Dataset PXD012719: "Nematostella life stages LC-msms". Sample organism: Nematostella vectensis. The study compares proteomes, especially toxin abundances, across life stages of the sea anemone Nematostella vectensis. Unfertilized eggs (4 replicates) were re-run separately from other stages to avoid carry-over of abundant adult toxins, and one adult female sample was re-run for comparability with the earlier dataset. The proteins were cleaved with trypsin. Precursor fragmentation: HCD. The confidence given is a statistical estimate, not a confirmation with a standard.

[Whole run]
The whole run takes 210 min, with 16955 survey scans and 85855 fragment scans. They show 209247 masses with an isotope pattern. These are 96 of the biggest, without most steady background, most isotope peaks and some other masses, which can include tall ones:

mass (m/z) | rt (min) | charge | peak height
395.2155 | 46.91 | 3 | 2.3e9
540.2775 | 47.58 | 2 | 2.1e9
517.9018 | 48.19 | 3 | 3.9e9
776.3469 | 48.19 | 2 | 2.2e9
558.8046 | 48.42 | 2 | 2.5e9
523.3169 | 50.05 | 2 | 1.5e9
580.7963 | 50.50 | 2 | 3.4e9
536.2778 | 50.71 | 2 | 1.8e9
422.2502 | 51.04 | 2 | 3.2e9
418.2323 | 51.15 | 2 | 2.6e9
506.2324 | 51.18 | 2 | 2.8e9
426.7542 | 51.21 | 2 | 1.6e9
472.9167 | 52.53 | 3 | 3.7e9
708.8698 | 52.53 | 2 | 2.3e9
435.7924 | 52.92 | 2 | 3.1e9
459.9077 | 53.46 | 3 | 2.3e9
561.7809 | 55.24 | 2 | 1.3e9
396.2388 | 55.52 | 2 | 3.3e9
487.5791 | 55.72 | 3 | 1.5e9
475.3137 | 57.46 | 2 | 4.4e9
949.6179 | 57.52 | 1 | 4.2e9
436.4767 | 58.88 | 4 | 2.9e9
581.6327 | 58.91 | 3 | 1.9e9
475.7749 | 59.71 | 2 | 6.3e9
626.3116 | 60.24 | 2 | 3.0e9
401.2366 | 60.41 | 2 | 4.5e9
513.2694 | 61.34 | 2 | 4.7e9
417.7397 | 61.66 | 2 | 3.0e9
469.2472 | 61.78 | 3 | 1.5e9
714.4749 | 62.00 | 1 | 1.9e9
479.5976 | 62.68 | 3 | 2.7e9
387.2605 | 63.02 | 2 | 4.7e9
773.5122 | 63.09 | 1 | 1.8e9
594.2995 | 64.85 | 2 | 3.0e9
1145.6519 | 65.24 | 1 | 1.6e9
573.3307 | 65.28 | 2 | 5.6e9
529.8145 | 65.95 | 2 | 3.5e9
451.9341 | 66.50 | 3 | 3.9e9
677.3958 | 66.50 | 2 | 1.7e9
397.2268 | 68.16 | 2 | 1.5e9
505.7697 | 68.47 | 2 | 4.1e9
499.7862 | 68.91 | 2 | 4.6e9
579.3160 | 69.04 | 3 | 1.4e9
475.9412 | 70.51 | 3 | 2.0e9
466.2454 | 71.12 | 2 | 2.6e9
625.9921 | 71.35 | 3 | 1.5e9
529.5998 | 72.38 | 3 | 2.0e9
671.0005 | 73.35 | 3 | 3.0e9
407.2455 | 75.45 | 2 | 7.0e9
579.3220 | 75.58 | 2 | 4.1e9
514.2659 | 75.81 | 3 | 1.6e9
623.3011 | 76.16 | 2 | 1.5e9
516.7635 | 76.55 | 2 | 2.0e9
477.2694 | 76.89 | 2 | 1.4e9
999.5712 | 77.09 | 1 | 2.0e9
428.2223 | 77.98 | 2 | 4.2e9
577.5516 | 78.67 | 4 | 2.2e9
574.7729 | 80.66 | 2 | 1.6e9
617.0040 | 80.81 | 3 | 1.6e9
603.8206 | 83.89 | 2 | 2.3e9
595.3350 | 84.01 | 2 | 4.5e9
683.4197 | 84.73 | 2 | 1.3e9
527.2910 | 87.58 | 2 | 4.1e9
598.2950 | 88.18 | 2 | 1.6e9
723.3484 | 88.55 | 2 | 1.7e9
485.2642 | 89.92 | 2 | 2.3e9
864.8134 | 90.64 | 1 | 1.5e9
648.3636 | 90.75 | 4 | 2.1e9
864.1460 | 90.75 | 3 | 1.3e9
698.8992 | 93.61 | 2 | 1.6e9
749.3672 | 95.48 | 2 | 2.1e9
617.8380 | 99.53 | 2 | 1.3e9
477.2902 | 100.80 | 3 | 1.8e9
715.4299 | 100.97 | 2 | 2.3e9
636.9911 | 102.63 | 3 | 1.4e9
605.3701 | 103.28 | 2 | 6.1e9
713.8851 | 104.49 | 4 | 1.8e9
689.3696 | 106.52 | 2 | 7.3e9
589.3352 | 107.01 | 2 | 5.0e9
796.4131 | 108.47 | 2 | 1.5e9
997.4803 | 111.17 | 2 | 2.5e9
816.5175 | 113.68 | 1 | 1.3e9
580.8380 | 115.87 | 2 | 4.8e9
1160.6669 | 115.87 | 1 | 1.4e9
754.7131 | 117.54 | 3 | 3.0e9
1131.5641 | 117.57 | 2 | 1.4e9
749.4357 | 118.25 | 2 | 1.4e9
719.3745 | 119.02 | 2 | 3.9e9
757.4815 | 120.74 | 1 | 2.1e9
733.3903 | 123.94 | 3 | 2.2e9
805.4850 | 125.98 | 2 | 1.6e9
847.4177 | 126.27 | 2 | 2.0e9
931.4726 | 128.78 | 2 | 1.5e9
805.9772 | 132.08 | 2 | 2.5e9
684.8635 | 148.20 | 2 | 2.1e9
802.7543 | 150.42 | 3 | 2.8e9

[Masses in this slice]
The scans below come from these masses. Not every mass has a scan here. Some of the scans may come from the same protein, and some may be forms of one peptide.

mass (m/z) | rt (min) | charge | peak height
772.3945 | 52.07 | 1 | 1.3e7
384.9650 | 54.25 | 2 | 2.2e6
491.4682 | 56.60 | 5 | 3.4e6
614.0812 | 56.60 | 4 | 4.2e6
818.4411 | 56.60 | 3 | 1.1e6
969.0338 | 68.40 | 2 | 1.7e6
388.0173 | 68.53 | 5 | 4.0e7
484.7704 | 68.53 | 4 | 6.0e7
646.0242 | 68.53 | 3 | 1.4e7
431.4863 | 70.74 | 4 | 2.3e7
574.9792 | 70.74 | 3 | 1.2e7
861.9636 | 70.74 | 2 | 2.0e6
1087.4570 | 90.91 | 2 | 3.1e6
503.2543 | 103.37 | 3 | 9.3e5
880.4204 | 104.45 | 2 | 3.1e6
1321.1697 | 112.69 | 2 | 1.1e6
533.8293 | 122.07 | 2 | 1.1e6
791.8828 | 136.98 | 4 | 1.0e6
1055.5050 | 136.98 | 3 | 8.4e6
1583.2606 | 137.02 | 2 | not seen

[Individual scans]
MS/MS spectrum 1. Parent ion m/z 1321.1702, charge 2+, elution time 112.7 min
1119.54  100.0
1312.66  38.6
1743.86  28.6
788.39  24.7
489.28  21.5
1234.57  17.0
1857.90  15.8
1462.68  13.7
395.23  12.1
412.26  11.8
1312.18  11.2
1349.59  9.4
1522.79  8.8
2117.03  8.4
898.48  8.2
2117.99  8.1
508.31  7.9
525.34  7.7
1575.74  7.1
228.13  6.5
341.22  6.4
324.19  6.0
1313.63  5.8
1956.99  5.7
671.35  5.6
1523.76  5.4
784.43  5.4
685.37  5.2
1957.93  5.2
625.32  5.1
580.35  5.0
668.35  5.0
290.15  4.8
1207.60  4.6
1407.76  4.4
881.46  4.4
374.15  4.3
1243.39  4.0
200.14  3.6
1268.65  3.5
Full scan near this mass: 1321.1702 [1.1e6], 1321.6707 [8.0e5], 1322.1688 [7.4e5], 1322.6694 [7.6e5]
Ions assigned: 290.15 y2 +DR | 489.28 y4 +AK | 788.39 y7 +PSD | 1119.54 y10 +PSF | 1234.57 y11 +D | 1349.59 y12 +D | 1462.68 y13 +L | 1575.74 y14 +L | 1743.86 y16 +PA | 1857.90 y17 +N | 1207.60 y22 2+ | 228.13 b2 +QV | 341.22 b3 +L | 412.26 b4 +A | 525.34 b5 +L | 685.37 b6 +C(cam) | 784.43 b7 +V | 898.48 b8 +N | 1407.76 b13 | 1522.79 b14 +D | 324.19 b3-NH3 | 395.23 b4-NH3 | 508.31 b5-NH3 | 668.35 b6-NH3 | 881.46 b8-NH3 | 200.14 a2 | 1312.66 prec-NH3 2+ | 374.15 C(cam)VN internal | 625.32 PALLDD internal
Ranking:
1) QVLALC(cam)VNPALLDDPSFPSDAKDR 99%
Protein: alanine transaminase (NEMVEDRAFT_v1g236165, A7T0S1)

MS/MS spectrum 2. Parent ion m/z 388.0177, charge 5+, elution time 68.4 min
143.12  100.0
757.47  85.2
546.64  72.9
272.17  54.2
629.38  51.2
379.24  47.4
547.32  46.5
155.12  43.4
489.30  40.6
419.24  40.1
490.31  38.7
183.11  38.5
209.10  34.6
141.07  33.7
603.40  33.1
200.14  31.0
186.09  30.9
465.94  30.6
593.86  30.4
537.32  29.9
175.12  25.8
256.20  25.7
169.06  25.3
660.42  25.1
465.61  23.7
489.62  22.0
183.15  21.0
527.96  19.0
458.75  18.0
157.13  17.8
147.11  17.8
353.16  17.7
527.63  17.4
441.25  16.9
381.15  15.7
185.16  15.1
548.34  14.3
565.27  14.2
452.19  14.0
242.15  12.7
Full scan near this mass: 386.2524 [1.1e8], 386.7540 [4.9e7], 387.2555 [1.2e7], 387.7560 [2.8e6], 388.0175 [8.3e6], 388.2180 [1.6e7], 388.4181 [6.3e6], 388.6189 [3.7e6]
Ions assigned: 175.12 y1 +R | 272.17 y2 +P | 419.24 y3 +F | 660.42 y5 +LK | 757.47 y6 +P | 379.24 y6 2+ | 537.32 y9 2+ +GMK | 593.86 y10 2+ +L | 629.38 y11 2+ +A | 465.61 y12 3+ +H | 527.63 y14 3+ +DA | 546.64 y15 3+ +G | 186.09 b2 +AN | 169.06 b2-NH3 | 209.10 AH internal | 242.15 ALG internal | 381.15 GDAH internal | 465.94 y12 3+ isotope | 527.96 y14 3+ isotope
Ranking:
1) ANIGDAHALGMKPLKFPR 99%
Protein: alanine transaminase (NEMVEDRAFT_v1g236165, A7T0S1)

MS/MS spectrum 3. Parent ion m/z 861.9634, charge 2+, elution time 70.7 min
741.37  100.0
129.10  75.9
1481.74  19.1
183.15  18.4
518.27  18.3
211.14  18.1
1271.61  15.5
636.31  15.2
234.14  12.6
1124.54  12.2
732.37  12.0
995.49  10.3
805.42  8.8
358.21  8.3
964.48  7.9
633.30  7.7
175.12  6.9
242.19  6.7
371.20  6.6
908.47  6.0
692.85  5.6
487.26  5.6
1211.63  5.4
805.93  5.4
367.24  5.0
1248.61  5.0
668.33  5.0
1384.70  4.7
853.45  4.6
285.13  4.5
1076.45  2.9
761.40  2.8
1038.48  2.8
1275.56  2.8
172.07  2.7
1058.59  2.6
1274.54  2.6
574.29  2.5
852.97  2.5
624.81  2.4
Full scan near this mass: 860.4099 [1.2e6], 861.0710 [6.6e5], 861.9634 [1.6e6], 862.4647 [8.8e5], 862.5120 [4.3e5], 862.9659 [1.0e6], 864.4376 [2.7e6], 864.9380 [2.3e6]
Ions assigned: 234.14 y2 +SK | 371.20 y3 +H | 518.27 y4 +F | 633.30 y5 +D | 761.40 y6 +K | 908.47 y7 +F | 995.49 y8 +S | 1124.54 y9 +E | 1271.61 y10 +F | 636.31 y10 2+ | 1384.70 y11 +L | 692.85 y11 2+ | 1481.74 y12 +P | 741.37 y12 2+ | 805.42 y13 2+ +K | 242.19 b2 +LK | 129.10 y1-H2O | 732.37 y12-H2O 2+ | 852.97 prec-H2O 2+ | 853.45 prec-NH3 2+ | 183.15 PL-CO internal | 211.14 PL internal | 285.13 FH internal | 358.21 PLF internal | 487.26 PLFE internal | 574.29 PLFES internal
Ranking:
1) LKPLFESFKDFHSK 99%
Protein: alanine transaminase (NEMVEDRAFT_v1g236165, A7T0S1)

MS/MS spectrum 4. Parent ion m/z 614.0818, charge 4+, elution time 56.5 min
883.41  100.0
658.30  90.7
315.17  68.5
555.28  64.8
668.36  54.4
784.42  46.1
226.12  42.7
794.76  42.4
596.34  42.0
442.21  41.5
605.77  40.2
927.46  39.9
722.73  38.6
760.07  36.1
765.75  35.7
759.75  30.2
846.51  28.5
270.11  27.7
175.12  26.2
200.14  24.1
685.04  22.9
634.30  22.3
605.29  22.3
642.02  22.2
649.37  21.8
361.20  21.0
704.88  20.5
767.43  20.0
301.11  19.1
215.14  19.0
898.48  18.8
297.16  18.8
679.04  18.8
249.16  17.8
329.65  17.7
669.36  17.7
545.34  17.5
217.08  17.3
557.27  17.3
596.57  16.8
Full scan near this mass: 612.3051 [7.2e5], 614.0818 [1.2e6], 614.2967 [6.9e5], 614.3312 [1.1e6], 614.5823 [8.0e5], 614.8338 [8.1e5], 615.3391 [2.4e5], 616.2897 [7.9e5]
Ions assigned: 846.51 y7 | 649.37 y11 2+ | 898.48 y15 2+ | 642.02 y16 3+ +K | 685.04 y17 3+ +E | 722.73 y18 3+ +L | 765.75 y19 3+ +E | 794.76 y20 3+ +S | 704.88 y12-NH3 2+ | 270.11 b3-H2O
Ranking:
1) ASELEKELQQGHEKPFKEVVK 90%
Protein: alanine transaminase (NEMVEDRAFT_v1g236165, A7T0S1)
Probably co-isolated: NGEC(cam)VLGHWR/2 at m/z 614.29, with 175.12 y1 | 301.11 b3 | 361.20 y2 | 555.28 y4 | 668.36 y5 | 767.43 y6 | 927.46 y7

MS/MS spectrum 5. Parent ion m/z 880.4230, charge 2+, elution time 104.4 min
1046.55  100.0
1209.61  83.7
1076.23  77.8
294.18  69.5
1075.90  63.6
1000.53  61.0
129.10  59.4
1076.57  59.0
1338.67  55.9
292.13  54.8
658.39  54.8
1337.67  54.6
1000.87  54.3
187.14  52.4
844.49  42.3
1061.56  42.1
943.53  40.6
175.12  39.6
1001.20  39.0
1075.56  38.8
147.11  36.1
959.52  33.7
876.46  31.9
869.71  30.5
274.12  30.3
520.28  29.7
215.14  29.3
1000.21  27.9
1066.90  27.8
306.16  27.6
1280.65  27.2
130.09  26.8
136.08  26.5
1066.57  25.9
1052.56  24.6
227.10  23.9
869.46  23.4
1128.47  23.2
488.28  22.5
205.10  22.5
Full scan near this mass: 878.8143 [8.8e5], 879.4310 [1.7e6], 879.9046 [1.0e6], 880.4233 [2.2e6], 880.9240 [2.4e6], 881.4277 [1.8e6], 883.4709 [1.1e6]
Ions assigned: 175.12 y1 +R | 488.28 y4 +EAI | 658.39 y6 +GL | 844.49 y8 +SV | 959.52 y9 +D | 1046.55 y10 +S | 1209.61 y11 +Y | 1280.65 y12 +A | 1337.67 y13 +G | 205.10 b2 +GF | 292.13 b3 +S | 274.12 b3-H2O | 136.08 immonium Y | 1338.67 y13 isotope
Ranking:
1) GFSMGAYSDSVGLEAIR 99%
Protein: alanine transaminase (NEMVEDRAFT_v1g236165, A7T0S1)

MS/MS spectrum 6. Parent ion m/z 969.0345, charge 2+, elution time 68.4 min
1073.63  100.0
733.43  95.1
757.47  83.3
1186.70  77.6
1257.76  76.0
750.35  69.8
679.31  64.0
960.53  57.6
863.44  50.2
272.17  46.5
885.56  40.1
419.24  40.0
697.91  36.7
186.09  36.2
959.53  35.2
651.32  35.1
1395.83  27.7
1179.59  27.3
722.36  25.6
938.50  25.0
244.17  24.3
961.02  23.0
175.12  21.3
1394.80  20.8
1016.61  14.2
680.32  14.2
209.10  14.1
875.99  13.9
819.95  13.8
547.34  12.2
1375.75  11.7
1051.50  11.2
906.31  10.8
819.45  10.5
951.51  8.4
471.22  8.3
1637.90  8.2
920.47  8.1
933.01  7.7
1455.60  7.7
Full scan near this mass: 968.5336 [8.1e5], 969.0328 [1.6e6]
Ions assigned: 175.12 y1 +R | 272.17 y2 +P | 419.24 y3 +F | 547.34 y4 +K | 757.47 y6 +PL | 885.56 y7 +K | 1016.61 y8 +M | 1073.63 y9 +G | 1186.70 y10 +L | 1257.76 y11 +A | 1394.80 y12 +H | 697.91 y12 2+ | 733.43 y13 2+ +A | 1637.90 y15 +GD | 819.45 y15 2+ | 875.99 y16 2+ +I | 933.01 y17 2+ +N | 186.09 b2 +AN | 471.22 b5 +IGD | 679.31 b7 +AH | 750.35 b8 +A | 863.44 b9 +L | 920.47 b10 +G | 1051.50 b11 +M | 1179.59 b12 +K | 651.32 a7 | 722.36 a8 | 959.53 prec-H2O 2+ | 209.10 AH internal | 819.95 y15 2+ isotope
Ranking:
1) ANIGDAHALGMKPLKFPR as its M+1 isotope 99%
Protein: alanine transaminase (NEMVEDRAFT_v1g236165, A7T0S1)

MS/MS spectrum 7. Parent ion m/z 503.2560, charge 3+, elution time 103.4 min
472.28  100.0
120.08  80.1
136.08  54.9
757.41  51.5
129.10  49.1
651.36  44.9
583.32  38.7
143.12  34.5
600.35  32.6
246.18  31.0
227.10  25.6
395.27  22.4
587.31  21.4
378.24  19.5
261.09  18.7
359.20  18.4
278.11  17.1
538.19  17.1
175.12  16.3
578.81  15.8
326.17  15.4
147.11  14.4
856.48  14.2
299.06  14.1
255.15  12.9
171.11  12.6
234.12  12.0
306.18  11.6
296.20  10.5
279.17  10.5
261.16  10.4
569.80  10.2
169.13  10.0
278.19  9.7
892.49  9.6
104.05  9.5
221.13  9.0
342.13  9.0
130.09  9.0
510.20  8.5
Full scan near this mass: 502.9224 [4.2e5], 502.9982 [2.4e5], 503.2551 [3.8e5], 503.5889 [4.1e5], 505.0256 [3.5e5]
Ions assigned: 147.11 y1 +K | 246.18 y2 +V | 472.28 y4 +PE | 587.31 y5 +D | 757.41 y7 +GL | 856.48 y8 +V | 278.11 b3 +GGY | 538.19 b5 +ME | 129.10 y1-H2O | 130.09 y1-NH3 | 510.20 a5 | 326.17 LDP internal | 342.13 DPE internal | 104.05 immonium M | 136.08 immonium Y
Ranking:
1) GGYMEIVGLDPEVK as its M+1 isotope 99%
Protein: alanine transaminase (NEMVEDRAFT_v1g236165, A7T0S1)

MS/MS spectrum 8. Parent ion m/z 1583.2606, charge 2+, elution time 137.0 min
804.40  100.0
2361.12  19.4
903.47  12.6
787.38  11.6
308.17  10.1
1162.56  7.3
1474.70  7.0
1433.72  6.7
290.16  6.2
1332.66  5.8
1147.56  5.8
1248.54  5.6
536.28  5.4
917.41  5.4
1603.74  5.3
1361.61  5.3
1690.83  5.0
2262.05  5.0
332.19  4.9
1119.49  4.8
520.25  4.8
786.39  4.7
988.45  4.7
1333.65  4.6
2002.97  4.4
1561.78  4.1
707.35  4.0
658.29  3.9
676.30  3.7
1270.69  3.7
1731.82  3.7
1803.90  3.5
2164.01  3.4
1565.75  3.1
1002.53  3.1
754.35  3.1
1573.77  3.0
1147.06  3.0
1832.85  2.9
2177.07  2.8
Ions assigned: 332.19 y3 +GQK | 536.28 y5 +GF | 707.35 y7 +GN | 804.40 y8 +P | 903.47 y9 +V | 1002.53 y10 +V | 1162.56 y11 +C(cam) | 1332.66 y13 +GL | 1433.72 y14 +T | 1561.78 y15 +Q | 1690.83 y16 +E | 1803.90 y17 +L | 2177.07 y20 +MEL | 308.17 b3 +GLH | 520.25 b5 +PD | 754.35 b7 +SF | 917.41 b8 +Y | 988.45 b9 +A | 1119.49 b10 +M | 1248.54 b11 +E | 1361.61 b12 +L | 1474.70 b13 +L | 1603.74 b14 +E | 1731.82 b15 +Q | 1832.85 b16 +T | 2002.97 b18 +GL | 2262.05 b20 +C(cam)V | 2361.12 b21 +V | 787.38 y8-NH3 | 290.16 b3-H2O | 1573.77 prec-H2O 2+
Ranking:
1) GLHPDSFYAMELLEQTGLC(cam)VVPGNGFGQK as its M+1 isotope 99%
Protein: alanine transaminase (NEMVEDRAFT_v1g236165, A7T0S1)

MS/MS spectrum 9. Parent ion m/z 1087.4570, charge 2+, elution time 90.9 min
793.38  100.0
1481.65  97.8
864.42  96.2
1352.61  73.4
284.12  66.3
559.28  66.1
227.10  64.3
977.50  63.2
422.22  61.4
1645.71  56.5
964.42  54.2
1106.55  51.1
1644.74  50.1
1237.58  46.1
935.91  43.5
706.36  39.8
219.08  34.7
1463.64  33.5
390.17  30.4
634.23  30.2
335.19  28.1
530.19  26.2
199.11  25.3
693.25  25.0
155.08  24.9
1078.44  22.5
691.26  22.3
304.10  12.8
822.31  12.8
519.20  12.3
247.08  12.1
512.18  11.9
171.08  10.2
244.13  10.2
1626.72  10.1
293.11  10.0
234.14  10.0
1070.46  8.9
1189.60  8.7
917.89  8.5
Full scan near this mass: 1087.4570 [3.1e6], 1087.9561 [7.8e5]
Ions assigned: 234.14 y2 +SK | 335.19 y3 +T | 422.22 y4 +S | 559.28 y5 +H | 706.36 y6 +F | 793.38 y7 +S | 864.42 y8 +A | 977.50 y9 +L | 1106.55 y10 +E | 1237.58 y11 +M | 1352.61 y12 +D | 1481.65 y13 +E | 1644.74 y14 +Y | 935.91 y16 2+ +PE | 964.42 y17 2+ +G | 247.08 b2 +DM | 304.10 b3 +G | 530.19 b5 +PE | 693.25 b6 +Y | 822.31 b7 +E | 1463.64 y13-H2O | 1626.72 y14-H2O | 512.18 b5-H2O | 219.08 a2 | 1078.44 prec-H2O 2+ | 155.08 GP internal | 199.11 PE-CO internal | 227.10 PE internal | 284.12 GPE internal | 293.11 EY internal | 390.17 PEY internal | 519.20 PEYE internal | 634.23 PEYED internal
Ranking:
1) DMGPEYEDMELASFHSTSK 99%
Protein: alanine transaminase (NEMVEDRAFT_v1g236165, A7T0S1)

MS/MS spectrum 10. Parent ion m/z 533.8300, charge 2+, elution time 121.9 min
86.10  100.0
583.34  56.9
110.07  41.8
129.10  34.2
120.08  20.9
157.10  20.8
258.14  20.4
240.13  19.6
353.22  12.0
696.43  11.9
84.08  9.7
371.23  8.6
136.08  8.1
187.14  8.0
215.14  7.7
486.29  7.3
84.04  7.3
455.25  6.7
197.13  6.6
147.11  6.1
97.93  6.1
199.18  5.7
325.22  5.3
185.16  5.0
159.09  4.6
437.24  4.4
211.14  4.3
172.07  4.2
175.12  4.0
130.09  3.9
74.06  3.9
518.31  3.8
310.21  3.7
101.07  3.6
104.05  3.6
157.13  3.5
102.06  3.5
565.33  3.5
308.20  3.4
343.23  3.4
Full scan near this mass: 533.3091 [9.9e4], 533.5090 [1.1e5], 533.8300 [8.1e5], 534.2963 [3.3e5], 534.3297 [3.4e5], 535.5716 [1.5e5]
Ions assigned: 147.11 y1 +K | 486.29 y4 +PIE | 583.34 y5 +P | 696.43 y6 +L | 157.10 b1 +(carb)-L | 258.14 b2 +T | 371.23 b3 +I | 130.09 y1-NH3 | 565.33 y5-H2O | 240.13 b2-H2O | 353.22 b3-H2O | 129.10 a1 | 343.23 a3 | 187.14 TI-CO internal | 197.13 TI-H2O internal | 211.14 LP internal | 215.14 TI internal | 308.20 LPP internal | 437.24 PPIE internal | 74.06 immonium T | 84.04 immonium E-H2O | 84.08 immonium K-NH3 | 86.10 immonium L/I | 102.06 immonium E
Ranking:
1) (carb)-LTILPPIEK 60%
2) (carb)-ITIIPPLEK 25%
Protein: alanine transaminase (NEMVEDRAFT_v1g236165, A7T0S1)

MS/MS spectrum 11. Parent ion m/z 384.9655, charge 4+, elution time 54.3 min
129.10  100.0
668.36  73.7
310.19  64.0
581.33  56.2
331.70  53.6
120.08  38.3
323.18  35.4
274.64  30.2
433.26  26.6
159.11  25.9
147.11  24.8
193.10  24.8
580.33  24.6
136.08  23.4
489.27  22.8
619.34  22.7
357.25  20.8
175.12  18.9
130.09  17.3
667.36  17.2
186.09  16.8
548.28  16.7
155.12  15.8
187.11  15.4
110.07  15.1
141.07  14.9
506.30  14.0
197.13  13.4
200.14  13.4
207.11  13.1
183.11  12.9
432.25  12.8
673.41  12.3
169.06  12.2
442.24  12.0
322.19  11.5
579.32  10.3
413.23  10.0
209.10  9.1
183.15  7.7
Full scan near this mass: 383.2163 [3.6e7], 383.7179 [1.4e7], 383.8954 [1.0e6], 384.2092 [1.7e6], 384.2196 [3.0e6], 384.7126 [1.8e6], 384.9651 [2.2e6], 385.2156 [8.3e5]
Ions assigned: 147.11 y1 +K | 357.25 y3 +PL | 673.41 y6 +GMK | 619.34 y12 2+ | 413.23 y12 3+ | 186.09 b2 +AN | 129.10 y1-H2O | 130.09 y1-NH3 | 667.36 y13-NH3 2+ | 169.06 b2-NH3 | 110.07 immonium H
Ranking:
1) ANIGDAHALGMKPLK as its M+1 isotope 85%
2) other 15%
Protein: alanine transaminase (NEMVEDRAFT_v1g236165, A7T0S1)

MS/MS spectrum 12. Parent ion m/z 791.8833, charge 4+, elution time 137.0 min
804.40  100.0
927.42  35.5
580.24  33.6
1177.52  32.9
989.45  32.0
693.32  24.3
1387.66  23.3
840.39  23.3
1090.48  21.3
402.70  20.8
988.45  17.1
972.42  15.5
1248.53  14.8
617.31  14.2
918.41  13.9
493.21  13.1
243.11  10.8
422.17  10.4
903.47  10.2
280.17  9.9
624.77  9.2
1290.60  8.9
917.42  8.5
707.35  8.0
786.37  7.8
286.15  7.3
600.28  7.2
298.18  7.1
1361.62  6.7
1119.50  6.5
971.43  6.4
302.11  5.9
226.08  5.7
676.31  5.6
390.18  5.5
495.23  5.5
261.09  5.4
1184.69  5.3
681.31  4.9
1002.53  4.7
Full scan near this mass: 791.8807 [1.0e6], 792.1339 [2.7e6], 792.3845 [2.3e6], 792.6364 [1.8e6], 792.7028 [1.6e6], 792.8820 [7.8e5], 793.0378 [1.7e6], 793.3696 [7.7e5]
Ions assigned: 707.35 y7 | 804.40 y8 +P | 402.70 y8 2+ | 903.47 y9 +V | 1002.53 y10 +V | 917.42 b8 | 988.45 b9 +A | 1119.50 b10 +M | 1248.53 b11 +E | 624.77 b11 2+ | 1361.62 b12 +L | 681.31 b12 2+ | 390.18 GFGQ internal
Ranking:
1) GLHPDSFYAMELLEQTGLC(cam)VVPGNGFGQK 90%
Protein: alanine transaminase (NEMVEDRAFT_v1g236165, A7T0S1)

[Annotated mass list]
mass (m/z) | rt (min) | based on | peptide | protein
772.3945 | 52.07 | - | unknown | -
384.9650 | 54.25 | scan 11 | ANIGDAHALGMKPLK as its M+1 isotope | alanine transaminase (A7T0S1)
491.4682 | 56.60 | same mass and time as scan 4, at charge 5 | ASELEKELQQGHEKPFKEVVK | alanine transaminase (A7T0S1)
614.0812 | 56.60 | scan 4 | ASELEKELQQGHEKPFKEVVK | alanine transaminase (A7T0S1)
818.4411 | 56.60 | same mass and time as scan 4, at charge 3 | ASELEKELQQGHEKPFKEVVK | alanine transaminase (A7T0S1)
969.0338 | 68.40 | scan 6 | ANIGDAHALGMKPLKFPR as its M+1 isotope | alanine transaminase (A7T0S1)
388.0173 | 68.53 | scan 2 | ANIGDAHALGMKPLKFPR | alanine transaminase (A7T0S1)
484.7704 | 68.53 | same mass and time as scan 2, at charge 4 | ANIGDAHALGMKPLKFPR | alanine transaminase (A7T0S1)
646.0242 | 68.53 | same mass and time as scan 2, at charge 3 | ANIGDAHALGMKPLKFPR | alanine transaminase (A7T0S1)
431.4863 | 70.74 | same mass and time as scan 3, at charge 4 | LKPLFESFKDFHSK | alanine transaminase (A7T0S1)
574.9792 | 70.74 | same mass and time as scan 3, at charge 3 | LKPLFESFKDFHSK | alanine transaminase (A7T0S1)
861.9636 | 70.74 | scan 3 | LKPLFESFKDFHSK | alanine transaminase (A7T0S1)
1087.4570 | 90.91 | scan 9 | DMGPEYEDMELASFHSTSK | alanine transaminase (A7T0S1)
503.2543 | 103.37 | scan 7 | GGYMEIVGLDPEVK as its M+1 isotope | alanine transaminase (A7T0S1)
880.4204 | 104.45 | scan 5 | GFSMGAYSDSVGLEAIR | alanine transaminase (A7T0S1)
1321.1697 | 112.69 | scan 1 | QVLALC(cam)VNPALLDDPSFPSDAKDR | alanine transaminase (A7T0S1)
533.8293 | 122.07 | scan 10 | (carb)-LTILPPIEK (I or L uncertain) | alanine transaminase (A7T0S1)
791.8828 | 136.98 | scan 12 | GLHPDSFYAMELLEQTGLC(cam)VVPGNGFGQK | alanine transaminase (A7T0S1)
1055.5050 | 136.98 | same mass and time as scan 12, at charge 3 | GLHPDSFYAMELLEQTGLC(cam)VVPGNGFGQK | alanine transaminase (A7T0S1)
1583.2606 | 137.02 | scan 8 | GLHPDSFYAMELLEQTGLC(cam)VVPGNGFGQK as its M+1 isotope | alanine transaminase (A7T0S1)

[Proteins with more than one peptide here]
- Scans 1, 2, 3, 4, 5, 6, 7, 8, 9, 10, 11 and 12: 10 peptides of alanine transaminase (NEMVEDRAFT_v1g236165, A7T0S1). These scans cover residues 44-106, 116-132, 295-313, 323-336, 431-459 and 467-489 of its 496 residues.